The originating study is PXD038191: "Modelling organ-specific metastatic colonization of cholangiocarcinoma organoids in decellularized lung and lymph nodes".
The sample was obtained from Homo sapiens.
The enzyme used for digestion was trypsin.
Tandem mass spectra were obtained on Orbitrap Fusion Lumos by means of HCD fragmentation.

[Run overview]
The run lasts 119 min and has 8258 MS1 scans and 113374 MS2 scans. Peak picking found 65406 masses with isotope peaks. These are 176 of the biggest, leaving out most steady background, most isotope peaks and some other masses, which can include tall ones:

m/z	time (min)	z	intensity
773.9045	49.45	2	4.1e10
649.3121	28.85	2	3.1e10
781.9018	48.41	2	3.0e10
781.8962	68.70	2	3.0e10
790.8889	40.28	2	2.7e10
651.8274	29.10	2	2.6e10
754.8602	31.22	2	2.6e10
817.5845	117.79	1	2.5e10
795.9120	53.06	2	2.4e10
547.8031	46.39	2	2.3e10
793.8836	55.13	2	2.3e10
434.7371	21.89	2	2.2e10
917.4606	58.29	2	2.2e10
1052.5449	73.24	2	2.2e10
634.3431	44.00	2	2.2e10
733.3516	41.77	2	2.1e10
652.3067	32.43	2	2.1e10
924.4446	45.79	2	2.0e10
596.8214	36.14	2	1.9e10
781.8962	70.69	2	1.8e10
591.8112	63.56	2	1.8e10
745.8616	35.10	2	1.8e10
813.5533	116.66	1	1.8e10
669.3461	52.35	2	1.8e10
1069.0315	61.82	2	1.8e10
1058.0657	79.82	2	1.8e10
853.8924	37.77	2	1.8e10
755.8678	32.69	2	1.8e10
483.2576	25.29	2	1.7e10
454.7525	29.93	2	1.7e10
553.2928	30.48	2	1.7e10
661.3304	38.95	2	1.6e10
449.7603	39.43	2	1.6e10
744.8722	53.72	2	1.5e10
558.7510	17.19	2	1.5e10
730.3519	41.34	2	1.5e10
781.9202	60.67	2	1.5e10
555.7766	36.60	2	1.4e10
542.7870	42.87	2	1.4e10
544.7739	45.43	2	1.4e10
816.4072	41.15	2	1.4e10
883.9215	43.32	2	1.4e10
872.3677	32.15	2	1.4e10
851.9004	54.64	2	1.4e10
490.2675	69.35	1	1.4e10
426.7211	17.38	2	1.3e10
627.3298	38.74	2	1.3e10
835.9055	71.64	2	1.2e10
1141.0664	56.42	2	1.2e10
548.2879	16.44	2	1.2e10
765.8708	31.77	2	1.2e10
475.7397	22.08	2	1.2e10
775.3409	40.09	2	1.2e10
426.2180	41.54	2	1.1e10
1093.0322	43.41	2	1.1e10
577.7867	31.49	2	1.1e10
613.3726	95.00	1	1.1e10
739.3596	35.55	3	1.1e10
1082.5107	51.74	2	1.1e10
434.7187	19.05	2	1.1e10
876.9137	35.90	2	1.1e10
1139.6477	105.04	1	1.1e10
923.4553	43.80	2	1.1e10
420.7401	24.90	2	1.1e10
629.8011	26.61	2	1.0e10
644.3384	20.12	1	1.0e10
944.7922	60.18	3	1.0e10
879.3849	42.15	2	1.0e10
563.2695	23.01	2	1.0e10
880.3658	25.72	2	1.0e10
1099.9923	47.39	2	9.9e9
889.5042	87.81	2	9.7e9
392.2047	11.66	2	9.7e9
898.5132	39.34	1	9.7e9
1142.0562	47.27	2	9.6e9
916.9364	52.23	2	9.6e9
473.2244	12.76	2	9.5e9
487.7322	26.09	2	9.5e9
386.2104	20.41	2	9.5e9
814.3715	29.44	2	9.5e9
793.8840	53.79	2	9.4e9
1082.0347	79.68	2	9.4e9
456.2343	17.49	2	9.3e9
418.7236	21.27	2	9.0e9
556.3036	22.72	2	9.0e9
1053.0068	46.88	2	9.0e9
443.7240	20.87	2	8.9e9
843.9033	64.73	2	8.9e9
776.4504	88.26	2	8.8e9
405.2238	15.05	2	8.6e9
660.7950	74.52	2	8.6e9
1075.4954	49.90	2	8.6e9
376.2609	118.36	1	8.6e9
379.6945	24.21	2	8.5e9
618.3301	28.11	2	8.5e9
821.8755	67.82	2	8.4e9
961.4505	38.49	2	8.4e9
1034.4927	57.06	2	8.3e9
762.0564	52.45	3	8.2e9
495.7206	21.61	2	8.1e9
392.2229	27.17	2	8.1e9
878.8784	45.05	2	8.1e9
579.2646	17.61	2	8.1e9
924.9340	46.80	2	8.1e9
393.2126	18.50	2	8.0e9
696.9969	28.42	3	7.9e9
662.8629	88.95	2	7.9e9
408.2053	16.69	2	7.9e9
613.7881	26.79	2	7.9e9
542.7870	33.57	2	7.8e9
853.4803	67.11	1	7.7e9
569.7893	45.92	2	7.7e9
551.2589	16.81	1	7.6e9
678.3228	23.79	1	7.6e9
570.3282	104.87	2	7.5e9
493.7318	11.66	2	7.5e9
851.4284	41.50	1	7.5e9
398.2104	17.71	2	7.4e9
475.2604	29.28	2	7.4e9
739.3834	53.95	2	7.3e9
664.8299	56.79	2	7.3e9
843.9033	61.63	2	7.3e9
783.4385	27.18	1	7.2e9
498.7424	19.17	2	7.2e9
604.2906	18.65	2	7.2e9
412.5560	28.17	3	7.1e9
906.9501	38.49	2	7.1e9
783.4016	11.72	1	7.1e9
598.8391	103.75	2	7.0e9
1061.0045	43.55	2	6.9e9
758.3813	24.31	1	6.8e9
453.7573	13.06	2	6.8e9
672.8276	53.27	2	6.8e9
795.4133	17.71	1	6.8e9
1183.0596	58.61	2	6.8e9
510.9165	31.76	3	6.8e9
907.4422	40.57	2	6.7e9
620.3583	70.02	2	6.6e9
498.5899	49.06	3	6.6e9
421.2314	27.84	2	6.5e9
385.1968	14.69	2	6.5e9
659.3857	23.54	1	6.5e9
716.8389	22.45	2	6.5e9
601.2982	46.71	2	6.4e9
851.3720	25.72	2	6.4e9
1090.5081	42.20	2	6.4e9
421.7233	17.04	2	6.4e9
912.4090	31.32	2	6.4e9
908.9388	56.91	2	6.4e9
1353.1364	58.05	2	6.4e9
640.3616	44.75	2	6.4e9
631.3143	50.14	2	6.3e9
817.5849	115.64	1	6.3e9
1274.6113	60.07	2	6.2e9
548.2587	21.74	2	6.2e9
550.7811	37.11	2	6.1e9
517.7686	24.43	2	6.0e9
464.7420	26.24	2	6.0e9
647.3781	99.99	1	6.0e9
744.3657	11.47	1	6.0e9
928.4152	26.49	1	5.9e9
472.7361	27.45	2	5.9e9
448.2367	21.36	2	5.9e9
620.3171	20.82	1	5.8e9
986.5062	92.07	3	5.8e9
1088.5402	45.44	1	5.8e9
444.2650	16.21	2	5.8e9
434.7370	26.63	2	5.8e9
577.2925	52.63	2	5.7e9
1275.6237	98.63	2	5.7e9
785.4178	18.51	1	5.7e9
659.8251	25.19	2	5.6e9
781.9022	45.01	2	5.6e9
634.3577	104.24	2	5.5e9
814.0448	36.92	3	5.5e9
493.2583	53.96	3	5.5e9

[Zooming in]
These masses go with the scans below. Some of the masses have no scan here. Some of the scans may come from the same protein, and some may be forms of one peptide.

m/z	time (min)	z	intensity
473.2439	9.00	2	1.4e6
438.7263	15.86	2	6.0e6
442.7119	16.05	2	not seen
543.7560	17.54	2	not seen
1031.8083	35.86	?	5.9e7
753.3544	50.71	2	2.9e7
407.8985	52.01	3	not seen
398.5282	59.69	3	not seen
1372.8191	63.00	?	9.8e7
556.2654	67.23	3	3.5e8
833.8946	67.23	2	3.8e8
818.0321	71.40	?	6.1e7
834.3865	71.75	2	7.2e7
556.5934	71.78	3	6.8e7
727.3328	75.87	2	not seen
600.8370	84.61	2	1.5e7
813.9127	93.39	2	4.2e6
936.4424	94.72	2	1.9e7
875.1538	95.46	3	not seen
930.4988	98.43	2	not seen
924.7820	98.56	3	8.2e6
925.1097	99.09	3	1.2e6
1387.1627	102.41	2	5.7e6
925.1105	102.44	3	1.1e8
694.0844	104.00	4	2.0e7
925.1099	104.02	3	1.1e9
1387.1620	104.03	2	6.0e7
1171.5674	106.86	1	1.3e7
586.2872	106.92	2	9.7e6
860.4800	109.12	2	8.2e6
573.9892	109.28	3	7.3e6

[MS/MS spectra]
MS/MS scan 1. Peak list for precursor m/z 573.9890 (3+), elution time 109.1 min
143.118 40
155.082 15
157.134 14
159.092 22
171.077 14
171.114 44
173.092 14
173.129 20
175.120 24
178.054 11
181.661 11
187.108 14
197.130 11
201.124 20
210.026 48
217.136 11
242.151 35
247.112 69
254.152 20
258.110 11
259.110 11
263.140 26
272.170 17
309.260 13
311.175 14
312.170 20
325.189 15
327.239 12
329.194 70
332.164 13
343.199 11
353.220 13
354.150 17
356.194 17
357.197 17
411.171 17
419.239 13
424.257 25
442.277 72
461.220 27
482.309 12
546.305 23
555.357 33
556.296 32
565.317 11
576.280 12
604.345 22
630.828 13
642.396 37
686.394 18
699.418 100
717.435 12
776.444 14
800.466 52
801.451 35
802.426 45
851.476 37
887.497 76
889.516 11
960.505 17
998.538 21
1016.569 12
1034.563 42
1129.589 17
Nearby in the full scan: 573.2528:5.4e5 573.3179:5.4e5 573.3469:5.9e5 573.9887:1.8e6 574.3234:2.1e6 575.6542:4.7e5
Assignment: VAAISLMFSTGSLIGPR
Match probability: 99%
Peak identities: 143.118 a2 | 155.082 int GP | 171.114 b2 | 173.129 int IS-28 | 175.120 y1 | 201.124 int IS | 242.151 b3 | 272.170 y2 | 312.170 y3-17 | 329.194 y3 | 332.164 int SLM | 343.199 int AAIS | 424.257 b5-18 | 442.277 y4 | 555.357 b6 | 642.396 y6 | 686.394 b7 | 699.418 y7 | 800.466 y8 | 802.426 y16-17(2+) | 887.497 y9 | 1034.563 y10

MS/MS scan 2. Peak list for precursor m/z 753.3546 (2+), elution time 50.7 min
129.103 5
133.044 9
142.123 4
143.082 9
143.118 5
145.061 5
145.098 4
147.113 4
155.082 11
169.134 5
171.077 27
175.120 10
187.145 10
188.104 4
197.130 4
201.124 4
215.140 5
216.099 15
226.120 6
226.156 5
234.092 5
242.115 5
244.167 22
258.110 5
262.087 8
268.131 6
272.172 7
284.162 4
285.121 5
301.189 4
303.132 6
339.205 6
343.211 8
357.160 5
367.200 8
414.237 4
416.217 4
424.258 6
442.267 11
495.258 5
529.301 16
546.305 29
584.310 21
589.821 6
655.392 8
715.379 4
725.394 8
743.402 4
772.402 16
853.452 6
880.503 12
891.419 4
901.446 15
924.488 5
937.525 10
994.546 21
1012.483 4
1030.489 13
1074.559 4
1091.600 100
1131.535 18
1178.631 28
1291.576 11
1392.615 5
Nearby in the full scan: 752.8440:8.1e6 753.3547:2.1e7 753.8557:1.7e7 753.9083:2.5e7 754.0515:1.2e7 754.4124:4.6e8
Assignment: ITC(cam)TEEGWSPTPK
Match probability: 99%
Peak identities: 129.103 y1-18 | 133.044 immonium C(cam) | 147.113 y1 | 187.145 a2 | 197.130 b2-18 | 215.140 b2 | 226.156 y2-18 | 244.167 y2 | 357.160 b3-18 | 424.258 y4-18 | 442.267 y4 | 529.301 y5 | 715.379 y6 | 772.402 y7 | 901.446 y8 | 1012.483 y9-18 | 1030.489 y9 | 1131.535 y10 | 1291.576 y11 | 1392.615 y12

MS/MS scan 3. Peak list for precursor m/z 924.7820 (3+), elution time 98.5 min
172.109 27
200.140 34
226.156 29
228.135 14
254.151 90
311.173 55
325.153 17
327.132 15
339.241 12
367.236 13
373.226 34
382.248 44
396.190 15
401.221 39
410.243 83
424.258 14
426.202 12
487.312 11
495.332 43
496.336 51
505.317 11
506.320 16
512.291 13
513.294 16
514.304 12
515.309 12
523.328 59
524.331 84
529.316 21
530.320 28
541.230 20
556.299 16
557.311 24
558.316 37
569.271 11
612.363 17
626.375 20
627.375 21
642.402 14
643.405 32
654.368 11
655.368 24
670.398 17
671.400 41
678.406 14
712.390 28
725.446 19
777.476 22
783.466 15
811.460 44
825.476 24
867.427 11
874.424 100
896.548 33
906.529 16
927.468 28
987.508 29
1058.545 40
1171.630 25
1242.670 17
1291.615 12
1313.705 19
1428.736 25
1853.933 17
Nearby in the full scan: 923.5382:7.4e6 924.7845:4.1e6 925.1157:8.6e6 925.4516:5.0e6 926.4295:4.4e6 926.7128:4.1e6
Assignment: NISDGFDGIPDNVDAALALPAHSYSGR
Match probability: 90%
Peak identities: 200.140 a2 | 228.135 b2 | 327.132 int PDN | 426.202 int PDNV | 541.230 int PDNVD | 569.271 y5 | 874.424 y8 | 927.468 y18(2+) | 987.508 y9 | 1058.545 y10 | 1171.630 y11 | 1242.670 y12 | 1313.705 y13 | 1428.736 y14 | 1853.933 y18

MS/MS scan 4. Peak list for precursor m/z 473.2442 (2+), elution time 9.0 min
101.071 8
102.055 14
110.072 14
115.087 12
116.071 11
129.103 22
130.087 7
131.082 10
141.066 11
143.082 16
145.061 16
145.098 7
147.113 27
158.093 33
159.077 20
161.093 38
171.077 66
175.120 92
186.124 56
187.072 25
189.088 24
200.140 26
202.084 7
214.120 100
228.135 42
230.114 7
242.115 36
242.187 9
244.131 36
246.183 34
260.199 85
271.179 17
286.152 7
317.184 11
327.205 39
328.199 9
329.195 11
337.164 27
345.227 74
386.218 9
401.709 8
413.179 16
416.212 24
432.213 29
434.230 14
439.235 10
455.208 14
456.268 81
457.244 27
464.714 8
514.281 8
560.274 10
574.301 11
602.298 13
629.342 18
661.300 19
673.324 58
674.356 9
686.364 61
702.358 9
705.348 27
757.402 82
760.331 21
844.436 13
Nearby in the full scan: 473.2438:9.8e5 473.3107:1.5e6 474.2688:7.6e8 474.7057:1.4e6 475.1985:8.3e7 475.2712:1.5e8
Assignment: TSAGTRQPQ
Match probability: 99%
Peak identities: 101.071 immonium Q | 161.093 a2 | 171.077 b2-18 | 189.088 b2 | 230.114 int AGT | 242.115 b3-18 | 244.131 y2 | 386.218 int TRQ | 574.301 b6 | 629.342 y5 | 686.364 y6 | 702.358 b7 | 757.402 y7 | 844.436 y8

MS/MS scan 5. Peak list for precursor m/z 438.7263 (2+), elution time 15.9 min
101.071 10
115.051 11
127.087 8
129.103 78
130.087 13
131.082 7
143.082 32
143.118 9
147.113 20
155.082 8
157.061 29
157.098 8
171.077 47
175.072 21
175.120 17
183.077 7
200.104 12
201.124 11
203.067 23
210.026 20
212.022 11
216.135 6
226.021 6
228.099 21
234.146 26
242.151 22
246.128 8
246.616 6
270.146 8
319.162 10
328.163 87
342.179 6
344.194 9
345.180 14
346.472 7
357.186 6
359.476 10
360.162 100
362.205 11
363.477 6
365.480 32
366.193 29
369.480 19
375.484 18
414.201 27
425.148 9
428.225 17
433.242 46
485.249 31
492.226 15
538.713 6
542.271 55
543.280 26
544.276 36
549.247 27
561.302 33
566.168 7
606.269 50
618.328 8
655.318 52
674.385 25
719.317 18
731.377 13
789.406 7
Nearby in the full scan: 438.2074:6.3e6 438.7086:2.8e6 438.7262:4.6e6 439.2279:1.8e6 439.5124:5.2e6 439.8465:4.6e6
Assignment: SDLQAQSK
Match probability: 99%
Peak identities: 101.071 immonium Q | 129.103 y1-18 | 130.087 y1-17 | 147.113 y1 | 175.072 a2 | 203.067 b2 | 216.135 y2-18 | 234.146 y2 | 328.163 int QAQ | 344.194 y3-18 | 345.180 y3-17 | 362.205 y3 | 433.242 y4 | 544.276 y5-17 | 561.302 y5 | 674.385 y6 | 789.406 y7

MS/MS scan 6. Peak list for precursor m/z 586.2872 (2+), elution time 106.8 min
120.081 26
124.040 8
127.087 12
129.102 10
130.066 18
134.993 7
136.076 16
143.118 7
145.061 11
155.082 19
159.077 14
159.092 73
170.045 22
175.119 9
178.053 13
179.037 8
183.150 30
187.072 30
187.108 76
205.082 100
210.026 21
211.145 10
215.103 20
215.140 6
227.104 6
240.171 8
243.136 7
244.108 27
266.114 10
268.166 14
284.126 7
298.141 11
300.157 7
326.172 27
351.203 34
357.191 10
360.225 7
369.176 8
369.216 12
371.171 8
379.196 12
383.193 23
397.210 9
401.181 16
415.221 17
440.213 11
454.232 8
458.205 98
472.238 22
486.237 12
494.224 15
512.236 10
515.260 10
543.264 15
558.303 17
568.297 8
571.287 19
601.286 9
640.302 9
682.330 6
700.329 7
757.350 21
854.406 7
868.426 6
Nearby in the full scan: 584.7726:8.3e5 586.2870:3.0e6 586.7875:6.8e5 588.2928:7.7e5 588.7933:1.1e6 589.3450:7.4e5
Assignment: DVWGIEGPIDA
Match probability: 99%
Peak identities: 127.087 int GP-28 | 155.082 int GP | 159.092 immonium W | 183.150 int PI-28 | 187.072 y2-18 | 187.108 a2 | 205.082 y2 | 211.145 int PI | 215.103 b2 | 215.140 int IE-28 | 243.136 int IE | 244.108 int WG | 266.114 int EGP-18 | 268.166 int GPI | 284.126 int EGP | 300.157 y3-18 | 326.172 int PID | 357.191 int WGI | 383.193 int GPID | 397.210 y4-18 | 401.181 b3 | 415.221 y4 | 454.232 y5-18 | 458.205 b4 | 472.238 y5 | 486.237 int WGIE | 571.287 b5 | 601.286 y6 | 682.330 b6-18 | 700.329 b6 | 757.350 b7 | 854.406 b8

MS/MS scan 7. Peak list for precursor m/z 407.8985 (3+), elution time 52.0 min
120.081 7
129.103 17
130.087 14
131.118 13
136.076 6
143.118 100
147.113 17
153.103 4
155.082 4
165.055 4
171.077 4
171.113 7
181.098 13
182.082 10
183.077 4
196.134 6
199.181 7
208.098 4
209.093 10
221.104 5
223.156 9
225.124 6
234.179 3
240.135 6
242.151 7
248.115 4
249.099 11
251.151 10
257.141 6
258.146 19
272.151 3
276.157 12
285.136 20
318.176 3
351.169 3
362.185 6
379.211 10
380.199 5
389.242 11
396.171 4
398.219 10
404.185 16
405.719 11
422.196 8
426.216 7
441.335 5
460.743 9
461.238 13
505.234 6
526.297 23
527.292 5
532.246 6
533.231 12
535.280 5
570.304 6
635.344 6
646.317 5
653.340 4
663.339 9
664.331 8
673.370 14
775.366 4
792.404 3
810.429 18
Assignment: GILQHFHIEK
Match probability: 99%
Peak identities: 120.081 immonium F | 129.103 y1-18 | 130.087 y1-17 | 143.118 a2 | 147.113 y1 | 153.103 b2-18 | 171.113 b2 | 223.156 int HI-28 | 242.151 int LQ | 251.151 int HI | 257.141 int HF-28 | 258.146 y2-18 | 276.157 y2 | 285.136 int HF | 379.211 int LQH | 389.242 y3 | 398.219 int FHI | 405.719 y6(2+) | 422.196 int HFH | 460.743 y7-18(2+) | 461.238 y7-17(2+) | 526.297 y4 | 535.280 int HFHI | 673.370 y5 | 810.429 y6

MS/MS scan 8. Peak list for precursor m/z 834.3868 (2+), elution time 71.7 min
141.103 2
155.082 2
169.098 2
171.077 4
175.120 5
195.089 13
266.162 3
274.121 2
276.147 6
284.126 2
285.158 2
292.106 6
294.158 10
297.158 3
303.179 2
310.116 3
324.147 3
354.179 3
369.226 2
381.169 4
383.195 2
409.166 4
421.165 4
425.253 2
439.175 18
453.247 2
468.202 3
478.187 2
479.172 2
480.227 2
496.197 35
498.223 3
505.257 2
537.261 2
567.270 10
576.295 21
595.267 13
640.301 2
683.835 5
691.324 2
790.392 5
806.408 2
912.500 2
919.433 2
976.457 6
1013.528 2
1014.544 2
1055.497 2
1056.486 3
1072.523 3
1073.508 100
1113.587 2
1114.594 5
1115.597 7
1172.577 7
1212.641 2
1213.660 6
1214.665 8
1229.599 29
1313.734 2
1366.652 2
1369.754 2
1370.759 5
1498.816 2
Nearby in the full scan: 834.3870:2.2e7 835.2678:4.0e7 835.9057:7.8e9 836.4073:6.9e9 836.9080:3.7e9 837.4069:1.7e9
Assignment: DWHGVPGQ(deam)VDAAMAGR
Match probability: 99%
Peak identities: 155.082 int PG | 175.120 y1 | 195.089 int HG | 274.121 a2 | 284.126 int PGQ(deam) | 294.158 int HGV | 303.179 y3 | 324.147 int WH | 381.169 int WHG | 383.195 int VPGQ(deam) | 421.165 b3-18 | 439.175 b3 | 468.202 a4 | 478.187 b4-18 | 480.227 b9-18(2+) | 496.197 b4 | 498.223 int PGQ(deam)VD | 505.257 y5 | 537.261 y11(2+) | 567.270 a5 | 576.295 y6 | 595.267 b5 | 683.835 y14(2+) | 691.324 y7 | 790.392 y8 | 919.433 y9 | 976.457 y10 | 1055.497 y11-18 | 1056.486 y11-17 | 1073.508 y11 | 1172.577 y12 | 1229.599 y13 | 1366.652 y14

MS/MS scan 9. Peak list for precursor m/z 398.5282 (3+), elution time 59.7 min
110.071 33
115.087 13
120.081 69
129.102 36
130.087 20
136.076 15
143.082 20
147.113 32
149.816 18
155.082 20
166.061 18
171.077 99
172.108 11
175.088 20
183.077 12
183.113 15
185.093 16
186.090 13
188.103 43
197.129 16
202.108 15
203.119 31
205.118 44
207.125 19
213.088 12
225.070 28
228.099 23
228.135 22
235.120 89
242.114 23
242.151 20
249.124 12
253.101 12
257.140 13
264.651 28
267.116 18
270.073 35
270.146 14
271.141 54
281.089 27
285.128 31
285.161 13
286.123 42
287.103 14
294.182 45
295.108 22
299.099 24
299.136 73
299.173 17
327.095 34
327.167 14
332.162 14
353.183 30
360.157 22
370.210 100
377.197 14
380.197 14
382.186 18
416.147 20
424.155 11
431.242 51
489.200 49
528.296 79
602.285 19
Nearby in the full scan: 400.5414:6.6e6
Assignment: M(ox)FEELPHFK
Match probability: 99%
Peak identities: 110.071 immonium H | 120.081 immonium F | 129.102 y1-18 | 130.087 y1-17 | 147.113 y1 | 264.651 y4(2+) | 267.116 a2 | 294.182 y2 | 360.157 b3-64 | 377.197 y6-17(2+) | 382.186 int PHF | 424.155 b3 | 431.242 y3 | 489.200 b4-64 | 528.296 y4 | 602.285 b5-64

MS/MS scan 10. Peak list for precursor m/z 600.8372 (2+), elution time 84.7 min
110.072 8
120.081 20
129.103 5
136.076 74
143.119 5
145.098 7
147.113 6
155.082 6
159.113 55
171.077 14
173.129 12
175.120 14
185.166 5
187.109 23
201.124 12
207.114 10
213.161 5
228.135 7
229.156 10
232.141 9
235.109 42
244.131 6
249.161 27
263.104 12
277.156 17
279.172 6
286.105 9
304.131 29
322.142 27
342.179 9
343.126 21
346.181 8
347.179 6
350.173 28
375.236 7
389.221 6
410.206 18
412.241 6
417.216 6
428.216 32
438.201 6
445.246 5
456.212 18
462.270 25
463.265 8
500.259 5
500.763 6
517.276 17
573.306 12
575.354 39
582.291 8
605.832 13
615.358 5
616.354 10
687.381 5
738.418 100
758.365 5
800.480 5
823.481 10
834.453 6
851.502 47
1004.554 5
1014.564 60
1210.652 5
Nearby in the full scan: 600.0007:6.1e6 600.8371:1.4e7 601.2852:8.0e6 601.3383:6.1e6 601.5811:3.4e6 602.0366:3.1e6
Assignment: SVYLYLSSLR
Match probability: 99%
Peak identities: 136.076 immonium Y | 159.113 a2 | 173.129 int LS-28 | 175.120 y1 | 187.109 b2 | 201.124 int LS | 249.161 int YL-28 | 277.156 int YL | 279.172 y5-18(2+) | 350.173 b3 | 375.236 y3 | 445.246 b4-18 | 462.270 y4 | 575.354 y5 | 738.418 y6 | 851.502 y7 | 1014.564 y8

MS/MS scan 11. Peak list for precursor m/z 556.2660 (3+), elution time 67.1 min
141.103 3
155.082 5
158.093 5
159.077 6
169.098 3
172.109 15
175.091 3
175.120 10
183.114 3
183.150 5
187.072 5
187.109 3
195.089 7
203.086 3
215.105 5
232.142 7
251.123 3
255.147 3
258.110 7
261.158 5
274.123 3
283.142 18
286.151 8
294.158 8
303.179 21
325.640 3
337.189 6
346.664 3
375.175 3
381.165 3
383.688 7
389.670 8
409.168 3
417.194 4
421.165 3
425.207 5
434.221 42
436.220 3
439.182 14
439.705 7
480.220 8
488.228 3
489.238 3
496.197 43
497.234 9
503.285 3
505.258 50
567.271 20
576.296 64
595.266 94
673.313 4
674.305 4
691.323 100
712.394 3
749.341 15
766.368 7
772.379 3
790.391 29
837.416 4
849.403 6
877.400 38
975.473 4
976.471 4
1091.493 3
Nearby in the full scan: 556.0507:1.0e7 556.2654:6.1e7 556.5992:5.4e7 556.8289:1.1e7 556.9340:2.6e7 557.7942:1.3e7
Relative to scan 8, the neutral mass is about 0.98 Da lighter. Recurring here: scan 8's b4, b5, y1, y3, y5, y6, y7 and y8. Shifted by that mass: that scan's y10 to 975.473.
Assignment: DWHGVPGQVDAAMAGR
Match probability: 99%
Peak identities: 155.082 int PG | 158.093 y1-17 | 159.077 int DA-28 | 175.091 int AM-28 | 175.120 y1 | 187.072 int DA | 187.109 int VD-28 | 195.089 int HG | 203.086 int AM | 215.105 int VD | 232.142 y2 | 258.110 int DAA | 274.123 a2 | 283.142 int PGQ | 286.151 y3-17 | 294.158 int HGV | 303.179 y3 | 346.664 b6(2+) | 375.175 b7(2+) | 417.194 y4-17 | 421.165 b3-18 | 434.221 y4 | 480.220 b9-17(2+) | 488.228 y5-17 | 496.197 b4 | 505.258 y5 | 567.271 a5 | 576.296 y6 | 595.266 b5 | 673.313 y7-18 | 674.305 b6-18 | 691.323 y7 | 749.341 b7 | 772.379 y8-18 | 790.391 y8 | 849.403 a8 | 877.400 b8 | 975.473 y10 | 976.471 b9 | 1091.493 b10

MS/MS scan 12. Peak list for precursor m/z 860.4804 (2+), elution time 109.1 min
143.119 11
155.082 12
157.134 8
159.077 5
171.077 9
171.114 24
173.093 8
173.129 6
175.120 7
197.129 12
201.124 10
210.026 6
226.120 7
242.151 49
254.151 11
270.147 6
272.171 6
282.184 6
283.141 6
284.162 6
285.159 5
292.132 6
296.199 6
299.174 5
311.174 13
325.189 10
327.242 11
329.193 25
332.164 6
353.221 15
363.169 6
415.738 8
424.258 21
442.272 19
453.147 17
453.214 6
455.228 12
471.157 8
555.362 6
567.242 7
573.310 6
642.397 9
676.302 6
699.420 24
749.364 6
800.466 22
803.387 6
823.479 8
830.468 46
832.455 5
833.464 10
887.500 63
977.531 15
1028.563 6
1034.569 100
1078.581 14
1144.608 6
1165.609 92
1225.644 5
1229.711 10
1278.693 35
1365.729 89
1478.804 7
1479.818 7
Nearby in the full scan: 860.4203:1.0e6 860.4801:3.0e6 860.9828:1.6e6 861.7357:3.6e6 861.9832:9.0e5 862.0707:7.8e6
The same neutral mass as scan 1, in a different charge state and at about the same time. The peaks in common include that scan's y1, y2, y3, y6, y7, y8, y9 and y10.
Assignment: VAAISLMFSTGSLIGPR
Match probability: 99%
Peak identities: 143.119 a2 | 155.082 int GP | 159.077 int TG | 171.114 b2 | 173.129 int IS-28 | 175.120 y1 | 201.124 int IS | 242.151 b3 | 272.171 y2 | 329.193 y3 | 332.164 int SLM | 424.258 b5-18 | 442.272 b5 | 555.362 y5 | 642.397 y6 | 699.420 y7 | 800.466 y8 | 833.464 b8 | 887.500 y9 | 1034.569 y10 | 1165.609 b12 | 1278.693 b13 | 1365.729 y13 | 1478.804 y14 | 1479.818 y14 M+1

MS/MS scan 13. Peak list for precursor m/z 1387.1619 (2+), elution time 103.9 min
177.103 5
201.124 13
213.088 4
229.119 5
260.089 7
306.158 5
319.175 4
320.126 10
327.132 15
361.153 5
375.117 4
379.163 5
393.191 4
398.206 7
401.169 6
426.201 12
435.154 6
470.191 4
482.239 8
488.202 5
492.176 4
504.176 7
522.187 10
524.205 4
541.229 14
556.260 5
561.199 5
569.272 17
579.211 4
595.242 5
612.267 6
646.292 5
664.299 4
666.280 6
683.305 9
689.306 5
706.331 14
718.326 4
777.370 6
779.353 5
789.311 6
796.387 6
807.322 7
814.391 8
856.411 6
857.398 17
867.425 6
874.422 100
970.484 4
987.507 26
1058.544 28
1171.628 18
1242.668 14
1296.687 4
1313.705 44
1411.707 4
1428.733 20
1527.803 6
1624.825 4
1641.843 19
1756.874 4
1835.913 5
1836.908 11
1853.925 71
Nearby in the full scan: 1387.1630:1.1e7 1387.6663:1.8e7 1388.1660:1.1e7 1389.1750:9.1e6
Against scan 3, this peptide measures about 0.99 Da heavier. The peaks in common include that scan's y8, y9, y10, y11, y12, y13, y14 and y18. Moved by the same mass: scan 3's b2 to 229.119.
Assignment: N(deam)ISDGFDGIPDNVDAALALPAHSYSGR
Match probability: 98%
Peak identities: 201.124 a2 | 213.088 int PD | 229.119 b2 | 260.089 int SDG | 306.158 int PAH | 319.175 y3 | 320.126 int DGF | 327.132 int PDN | 393.191 int PAHS | 426.201 int PDNV | 435.154 int DGFD | 470.191 b5-18 | 482.239 y4 | 488.202 b5 | 541.229 int PDNVD | 569.272 y5 | 612.267 int PDNVDA | 689.306 y6-17 | 706.331 y6 | 777.370 y7 | 789.311 b8-18 | 807.322 b8 | 856.411 y8-18 | 857.398 y8-17 | 874.422 y8 | 970.484 y9-17 | 987.507 y9 | 1058.544 y10 | 1171.628 y11 | 1242.668 y12 | 1296.687 y13-17 | 1313.705 y13 | 1411.707 y14-17 | 1428.733 y14 | 1527.803 y15 | 1624.825 y16-17 | 1641.843 y16 | 1756.874 y17 | 1835.913 y18-18 | 1836.908 y18-17 | 1853.925 y18

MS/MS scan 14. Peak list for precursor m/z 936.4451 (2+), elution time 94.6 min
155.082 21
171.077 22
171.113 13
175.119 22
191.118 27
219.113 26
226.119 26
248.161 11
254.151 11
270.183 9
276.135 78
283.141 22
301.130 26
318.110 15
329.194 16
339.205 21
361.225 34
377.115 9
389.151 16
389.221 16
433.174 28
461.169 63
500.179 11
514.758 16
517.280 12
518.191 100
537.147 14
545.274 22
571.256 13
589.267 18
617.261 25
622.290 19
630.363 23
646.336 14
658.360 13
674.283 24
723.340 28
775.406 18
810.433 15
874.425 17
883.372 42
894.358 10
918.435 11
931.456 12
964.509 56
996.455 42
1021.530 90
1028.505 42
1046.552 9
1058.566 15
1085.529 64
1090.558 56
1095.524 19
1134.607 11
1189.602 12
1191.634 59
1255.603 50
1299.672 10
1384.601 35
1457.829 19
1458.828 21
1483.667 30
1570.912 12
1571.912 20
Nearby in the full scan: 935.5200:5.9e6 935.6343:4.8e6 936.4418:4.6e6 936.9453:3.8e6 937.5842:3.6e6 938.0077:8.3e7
Assignment: AFGIVEC(cam)VLC(cam)TC(cam)N(deam)VTK
Match probability: 95%
Peak identities: 191.118 a2 | 219.113 b2 | 248.161 y2 | 270.183 int GIV | 276.135 b3 | 361.225 a4 | 377.115 int TC(cam)N(deam) | 389.151 int VEC(cam) | 389.221 b4 | 537.147 int C(cam)TC(cam)N(deam) | 622.290 y5 | 723.340 y6 | 883.372 y7 | 996.455 y8 | 1095.524 y9 | 1384.601 y11 | 1483.667 y12

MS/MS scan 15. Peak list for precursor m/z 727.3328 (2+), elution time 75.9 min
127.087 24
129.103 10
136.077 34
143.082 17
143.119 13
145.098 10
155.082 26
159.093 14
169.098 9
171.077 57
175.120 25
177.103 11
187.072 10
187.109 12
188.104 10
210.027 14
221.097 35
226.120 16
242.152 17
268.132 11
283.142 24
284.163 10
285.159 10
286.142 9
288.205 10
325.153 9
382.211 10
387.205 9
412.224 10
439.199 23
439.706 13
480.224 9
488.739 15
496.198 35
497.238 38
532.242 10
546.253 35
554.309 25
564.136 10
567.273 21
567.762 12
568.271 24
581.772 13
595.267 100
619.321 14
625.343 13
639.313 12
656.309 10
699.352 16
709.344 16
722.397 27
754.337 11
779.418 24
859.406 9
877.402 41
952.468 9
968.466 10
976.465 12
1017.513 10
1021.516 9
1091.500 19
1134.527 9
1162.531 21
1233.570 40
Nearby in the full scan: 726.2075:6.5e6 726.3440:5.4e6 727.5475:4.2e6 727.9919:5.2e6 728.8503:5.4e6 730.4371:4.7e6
Relative to scan 11, the neutral mass is about 213.13 Da lighter. The peaks in common include that scan's b4, b5, b8, b9 and b10. Shifted by that mass: scan 11's y4 to 221.097 (y2 here).
Assignment: DWHGVPGQVDAAMA
Match probability: 99%
Peak identities: 159.093 immonium W | 221.097 y2 | 283.142 int PGQ | 285.159 int GQV | 286.142 int VDA | 382.211 int VPGQ | 480.224 b9-17(2+) | 488.739 b9(2+) | 496.198 b4 | 497.238 int PGQVD | 546.253 b10(2+) | 567.273 a5 | 568.271 y12-17(2+) | 581.772 b11(2+) | 595.267 b5 | 859.406 y9 | 877.402 b8 | 976.465 b9 | 1091.500 b10 | 1162.531 b11 | 1233.570 b12

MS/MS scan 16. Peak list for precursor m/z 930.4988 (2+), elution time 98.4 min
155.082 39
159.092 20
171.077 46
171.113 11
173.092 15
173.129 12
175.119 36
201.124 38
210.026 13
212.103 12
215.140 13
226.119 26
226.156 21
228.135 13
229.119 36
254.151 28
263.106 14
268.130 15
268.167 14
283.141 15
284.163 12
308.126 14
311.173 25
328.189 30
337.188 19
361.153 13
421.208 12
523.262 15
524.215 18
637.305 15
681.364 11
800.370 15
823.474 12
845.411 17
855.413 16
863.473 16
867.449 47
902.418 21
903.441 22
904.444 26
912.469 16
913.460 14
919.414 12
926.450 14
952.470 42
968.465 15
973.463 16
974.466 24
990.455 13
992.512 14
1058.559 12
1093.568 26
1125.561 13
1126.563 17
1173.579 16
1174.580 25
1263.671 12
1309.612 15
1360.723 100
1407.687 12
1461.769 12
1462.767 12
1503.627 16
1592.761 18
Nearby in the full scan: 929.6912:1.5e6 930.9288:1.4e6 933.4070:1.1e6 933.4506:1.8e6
Assignment: DLVATPGLTELNLAYNR
Match probability: 98%
Peak identities: 175.119 y1 | 201.124 a2 | 229.119 b2 | 268.167 int PGL | 328.189 b3 | 523.262 y4 | 863.473 y7 | 992.512 y8 | 1093.568 y9 | 1263.671 y11 | 1360.723 y12 | 1461.769 y13 | 1462.767 y13 M+1

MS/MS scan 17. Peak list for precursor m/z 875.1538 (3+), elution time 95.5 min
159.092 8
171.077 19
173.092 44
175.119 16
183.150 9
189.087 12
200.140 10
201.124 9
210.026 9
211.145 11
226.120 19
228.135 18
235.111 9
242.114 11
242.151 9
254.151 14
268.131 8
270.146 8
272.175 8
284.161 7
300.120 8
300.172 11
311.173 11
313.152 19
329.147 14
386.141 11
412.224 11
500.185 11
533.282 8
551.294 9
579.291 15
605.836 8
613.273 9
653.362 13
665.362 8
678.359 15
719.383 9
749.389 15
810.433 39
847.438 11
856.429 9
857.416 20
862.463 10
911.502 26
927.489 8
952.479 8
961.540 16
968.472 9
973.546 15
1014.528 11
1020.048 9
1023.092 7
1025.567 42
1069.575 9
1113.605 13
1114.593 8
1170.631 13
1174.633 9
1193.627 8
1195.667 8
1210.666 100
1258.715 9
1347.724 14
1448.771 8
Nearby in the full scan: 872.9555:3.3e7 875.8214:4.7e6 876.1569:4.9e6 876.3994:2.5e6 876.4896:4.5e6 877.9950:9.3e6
Assignment: AEQLHVALVTLTHPSGEVWGPLIR
Match probability: 90%
Peak identities: 159.092 immonium W | 173.092 a2 | 175.119 y1 | 242.114 int PSG | 329.147 b3 | 551.294 a5 | 579.291 b5 | 605.836 y11(2+) | 665.362 y12-18(2+) | 678.359 b6 | 749.389 b7 | 961.540 b9 | 973.546 y18(2+) | 1023.092 y19(2+) | 1113.605 y10 | 1193.627 y11-17 | 1210.666 y11 | 1258.715 b12-18 | 1347.724 y12 | 1448.771 y13

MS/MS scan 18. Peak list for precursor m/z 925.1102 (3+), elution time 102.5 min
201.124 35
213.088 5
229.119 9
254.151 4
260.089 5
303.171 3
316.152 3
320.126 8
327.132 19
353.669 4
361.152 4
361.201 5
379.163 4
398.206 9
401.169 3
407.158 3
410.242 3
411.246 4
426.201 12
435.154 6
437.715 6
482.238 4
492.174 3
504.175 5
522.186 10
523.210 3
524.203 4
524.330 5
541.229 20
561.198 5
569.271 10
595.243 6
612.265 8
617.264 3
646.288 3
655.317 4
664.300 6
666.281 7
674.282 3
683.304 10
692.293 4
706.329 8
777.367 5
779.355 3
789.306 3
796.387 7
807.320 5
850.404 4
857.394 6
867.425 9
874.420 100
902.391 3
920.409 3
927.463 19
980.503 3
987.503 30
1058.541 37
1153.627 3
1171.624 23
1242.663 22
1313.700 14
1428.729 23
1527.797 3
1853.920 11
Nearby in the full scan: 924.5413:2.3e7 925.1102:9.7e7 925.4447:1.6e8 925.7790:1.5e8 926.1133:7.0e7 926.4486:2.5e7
Same neutral mass as scan 13, in a different charge state. The peaks in common include scan 13's y9, y10, y11, y12, y13, y14, y15 and y18.
Assignment: N(deam)ISDGFDGIPDNVDAALALPAHSYSGR
Match probability: 95%
Peak identities: 201.124 a2 | 213.088 int PD | 229.119 b2 | 260.089 int SDG | 316.152 b3 | 320.126 int DGF | 327.132 int PDN | 353.669 y6(2+) | 407.158 int SDGF | 426.201 int PDNV | 435.154 int DGFD | 437.715 y8(2+) | 482.238 y4 | 541.229 int PDNVD | 569.271 y5 | 612.265 int PDNVDA | 617.264 b6-18 | 706.329 y6 | 777.367 y7 | 789.306 b8-18 | 807.320 b8 | 857.394 y8-17 | 874.420 y8 | 902.391 b9-18 | 920.409 b9 | 927.463 y18(2+) | 987.503 y9 | 1058.541 y10 | 1171.624 y11 | 1242.663 y12 | 1313.700 y13 | 1428.729 y14 | 1527.797 y15 | 1853.920 y18

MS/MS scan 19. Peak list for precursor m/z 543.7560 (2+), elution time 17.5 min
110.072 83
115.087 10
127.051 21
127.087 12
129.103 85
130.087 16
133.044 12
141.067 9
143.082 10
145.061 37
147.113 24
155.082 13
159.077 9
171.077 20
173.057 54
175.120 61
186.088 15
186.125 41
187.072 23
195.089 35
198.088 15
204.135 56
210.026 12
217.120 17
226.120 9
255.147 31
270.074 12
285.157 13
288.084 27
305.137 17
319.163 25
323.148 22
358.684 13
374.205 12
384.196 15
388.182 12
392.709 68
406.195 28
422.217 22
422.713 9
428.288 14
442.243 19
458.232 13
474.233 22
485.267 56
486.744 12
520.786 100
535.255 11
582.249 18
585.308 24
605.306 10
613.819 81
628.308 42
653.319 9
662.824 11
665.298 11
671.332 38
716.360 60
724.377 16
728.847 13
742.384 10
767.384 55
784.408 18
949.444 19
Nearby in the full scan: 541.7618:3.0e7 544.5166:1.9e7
Assignment: HGQVC(cam)VSN(deam)GK
Match probability: 99%
Peak identities: 110.072 immonium H | 129.103 y1-18 | 130.087 y1-17 | 133.044 immonium C(cam) | 147.113 y1 | 186.125 y2-18 | 195.089 b2 | 204.135 y2 | 285.157 int GQV | 305.137 b3-18 | 319.163 y3 | 323.148 b3 | 388.182 y4-18 | 406.195 y4 | 422.217 b4 | 582.249 b5 | 665.298 y6 | 949.444 y9

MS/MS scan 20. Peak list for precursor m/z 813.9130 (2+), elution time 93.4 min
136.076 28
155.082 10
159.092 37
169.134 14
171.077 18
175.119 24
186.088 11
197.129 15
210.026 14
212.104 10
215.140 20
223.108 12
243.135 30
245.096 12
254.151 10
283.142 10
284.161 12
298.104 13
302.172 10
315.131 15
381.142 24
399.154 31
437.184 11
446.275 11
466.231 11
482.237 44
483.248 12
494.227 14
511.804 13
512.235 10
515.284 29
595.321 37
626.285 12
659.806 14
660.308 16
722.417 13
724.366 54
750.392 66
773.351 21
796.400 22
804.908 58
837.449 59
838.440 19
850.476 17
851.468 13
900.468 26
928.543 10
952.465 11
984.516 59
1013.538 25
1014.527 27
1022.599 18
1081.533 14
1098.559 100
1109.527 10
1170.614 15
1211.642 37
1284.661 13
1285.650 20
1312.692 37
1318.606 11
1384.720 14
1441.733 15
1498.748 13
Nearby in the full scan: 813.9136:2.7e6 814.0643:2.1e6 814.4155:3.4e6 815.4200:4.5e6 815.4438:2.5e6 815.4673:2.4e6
Assignment: QGETLNFLEIGYSR
Match probability: 99%
Peak identities: 136.076 immonium Y | 175.119 y1 | 186.088 b2 | 197.129 int TL-18 | 215.140 int TL | 243.135 int LE | 298.104 b3-17 | 315.131 b3 | 399.154 b4-17 | 482.237 y4 | 512.235 b5-17 | 595.321 y5 | 626.285 b6-17 | 724.366 y6 | 773.351 b7-17 | 804.908 p-18(2+) | 837.449 y7 | 984.516 y8 | 1081.533 y9-17 | 1098.559 y9 | 1211.642 y10 | 1312.692 y11 | 1441.733 y12 | 1498.748 y13

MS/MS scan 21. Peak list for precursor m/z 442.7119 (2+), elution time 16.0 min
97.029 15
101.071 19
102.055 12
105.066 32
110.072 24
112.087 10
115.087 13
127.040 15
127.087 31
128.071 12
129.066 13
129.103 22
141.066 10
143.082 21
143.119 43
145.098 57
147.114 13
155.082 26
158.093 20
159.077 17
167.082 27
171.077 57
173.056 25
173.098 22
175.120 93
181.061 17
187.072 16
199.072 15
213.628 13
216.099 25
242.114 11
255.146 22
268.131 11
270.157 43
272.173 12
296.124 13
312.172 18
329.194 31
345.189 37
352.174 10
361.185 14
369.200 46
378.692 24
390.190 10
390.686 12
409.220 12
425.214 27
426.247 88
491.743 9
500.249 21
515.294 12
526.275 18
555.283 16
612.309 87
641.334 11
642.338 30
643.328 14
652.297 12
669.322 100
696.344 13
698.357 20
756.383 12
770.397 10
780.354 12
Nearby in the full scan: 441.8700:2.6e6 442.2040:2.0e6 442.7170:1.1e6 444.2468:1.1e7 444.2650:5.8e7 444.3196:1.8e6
Assignment: SQGGWGHR
Match probability: 95%
Peak identities: 101.071 immonium Q | 110.072 immonium H | 112.087 immonium R-17 | 158.093 y1-17 | 175.120 y1 | 199.072 b2-17 | 216.099 b2 | 312.172 y2 | 352.174 y3-17 | 369.200 y3 | 390.686 y7-17(2+) | 555.283 y4 | 612.309 y5 | 652.297 y6-17 | 669.322 y6 | 780.354 y7-17

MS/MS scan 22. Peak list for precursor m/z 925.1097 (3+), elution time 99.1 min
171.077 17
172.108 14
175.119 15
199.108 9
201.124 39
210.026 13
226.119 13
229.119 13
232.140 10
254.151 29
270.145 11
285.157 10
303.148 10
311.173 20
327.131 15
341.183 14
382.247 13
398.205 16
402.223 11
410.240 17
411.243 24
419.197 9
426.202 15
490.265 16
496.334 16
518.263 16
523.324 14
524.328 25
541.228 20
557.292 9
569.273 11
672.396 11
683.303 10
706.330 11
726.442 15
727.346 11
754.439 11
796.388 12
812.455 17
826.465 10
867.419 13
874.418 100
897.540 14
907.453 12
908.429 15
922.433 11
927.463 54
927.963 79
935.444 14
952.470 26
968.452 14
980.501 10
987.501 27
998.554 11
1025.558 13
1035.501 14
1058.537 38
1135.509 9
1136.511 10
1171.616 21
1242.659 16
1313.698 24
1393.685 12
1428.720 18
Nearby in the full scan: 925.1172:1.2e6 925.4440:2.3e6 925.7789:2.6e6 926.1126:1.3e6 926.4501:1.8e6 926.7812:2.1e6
The same precursor as scan 18, but 3 min earlier. Recurring here: scan 18's y8, y9, y10, y11, y12, y13, y14 and y18(2+).
Assignment: N(deam)ISDGFDGIPDNVDAALALPAHSYSGR
Match probability: 90%
Peak identities: 175.119 y1 | 201.124 a2 | 229.119 b2 | 232.140 y2 | 327.131 int PDN | 426.202 int PDNV | 541.228 int PDNVD | 569.273 y5 | 706.330 y6 | 874.418 y8 | 927.463 y18(2+) | 927.963 y18(2+) M+1 | 987.501 y9 | 1058.537 y10 | 1171.616 y11 | 1242.659 y12 | 1313.698 y13 | 1428.720 y14

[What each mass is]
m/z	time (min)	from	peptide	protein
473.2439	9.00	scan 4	TSAGTRQPQ	VTN
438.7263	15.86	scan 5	SDLQAQSK	VTN
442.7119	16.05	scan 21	SQGGWGHR	ECM1
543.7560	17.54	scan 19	HGQVC(cam)VSN(deam)GK	CHRDL1
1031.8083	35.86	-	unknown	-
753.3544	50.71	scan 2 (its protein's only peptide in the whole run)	ITC(cam)TEEGWSPTPK	CFHR1 (or a close relative) (rests on one peptide)
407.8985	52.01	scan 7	GILQHFHIEK	CHRDL1
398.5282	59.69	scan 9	M(ox)FEELPHFK	CHRDL1
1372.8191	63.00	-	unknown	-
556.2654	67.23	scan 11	DWHGVPGQVDAAMAGR	VTN
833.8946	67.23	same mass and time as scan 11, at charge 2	DWHGVPGQVDAAMAGR	VTN
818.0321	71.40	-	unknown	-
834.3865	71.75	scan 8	DWHGVPGQ(deam)VDAAMAGR	VTN
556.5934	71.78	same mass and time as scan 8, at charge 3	DWHGVPGQ(deam)VDAAMAGR	VTN
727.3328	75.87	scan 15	DWHGVPGQVDAAMA	VTN
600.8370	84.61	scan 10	SVYLYLSSLR	LIPH
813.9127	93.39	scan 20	QGETLNFLEIGYSR	ECM1
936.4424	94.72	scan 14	AFGIVEC(cam)VLC(cam)TC(cam)N(deam)VTK	CHRDL1
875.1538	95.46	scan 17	AEQLHVALVTLTHPSGEVWGPLIR	CHRD
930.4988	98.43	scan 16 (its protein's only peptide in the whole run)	DLVATPGLTELNLAYNR	PODNL1 (rests on one peptide)
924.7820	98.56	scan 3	NISDGFDGIPDNVDAALALPAHSYSGR	VTN
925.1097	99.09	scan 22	N(deam)ISDGFDGIPDNVDAALALPAHSYSGR	VTN
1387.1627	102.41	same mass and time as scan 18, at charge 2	N(deam)ISDGFDGIPDNVDAALALPAHSYSGR	VTN
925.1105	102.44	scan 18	N(deam)ISDGFDGIPDNVDAALALPAHSYSGR	VTN
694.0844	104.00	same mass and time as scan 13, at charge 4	N(deam)ISDGFDGIPDNVDAALALPAHSYSGR	VTN
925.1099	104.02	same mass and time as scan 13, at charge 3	N(deam)ISDGFDGIPDNVDAALALPAHSYSGR	VTN
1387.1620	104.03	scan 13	N(deam)ISDGFDGIPDNVDAALALPAHSYSGR	VTN
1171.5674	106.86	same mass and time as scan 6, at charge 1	DVWGIEGPIDA	VTN
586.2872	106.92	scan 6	DVWGIEGPIDA	VTN
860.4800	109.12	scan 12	VAAISLMFSTGSLIGPR	LIPH
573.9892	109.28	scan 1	VAAISLMFSTGSLIGPR	LIPH

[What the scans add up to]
- Scans 1, 10 and 12: 2 peptides of Lipase member H (LIPH, Q8WWY8). These scans cover residues 251-260 and 389-405 of its 451 residues.
- Scans 3, 4, 5, 6, 8, 11, 13, 15, 18 and 22: 6 peptides of Vitronectin (VTN, P04004). These scans cover residues 100-107, 198-208, 242-268, 325-333 and 338-353 of its 478 residues.
- Scans 7, 9, 14 and 19: 4 peptides of Chordin-like protein 1 (CHRDL1, Q9BU40). These scans cover residues 256-265, 279-294, 384-393 and 398-406 of its 456 residues.
- Scans 20 and 21: 2 peptides of Extracellular matrix protein 1 (ECM1, Q16610). These scans cover residues 156-163 and 206-219 of its 540 residues.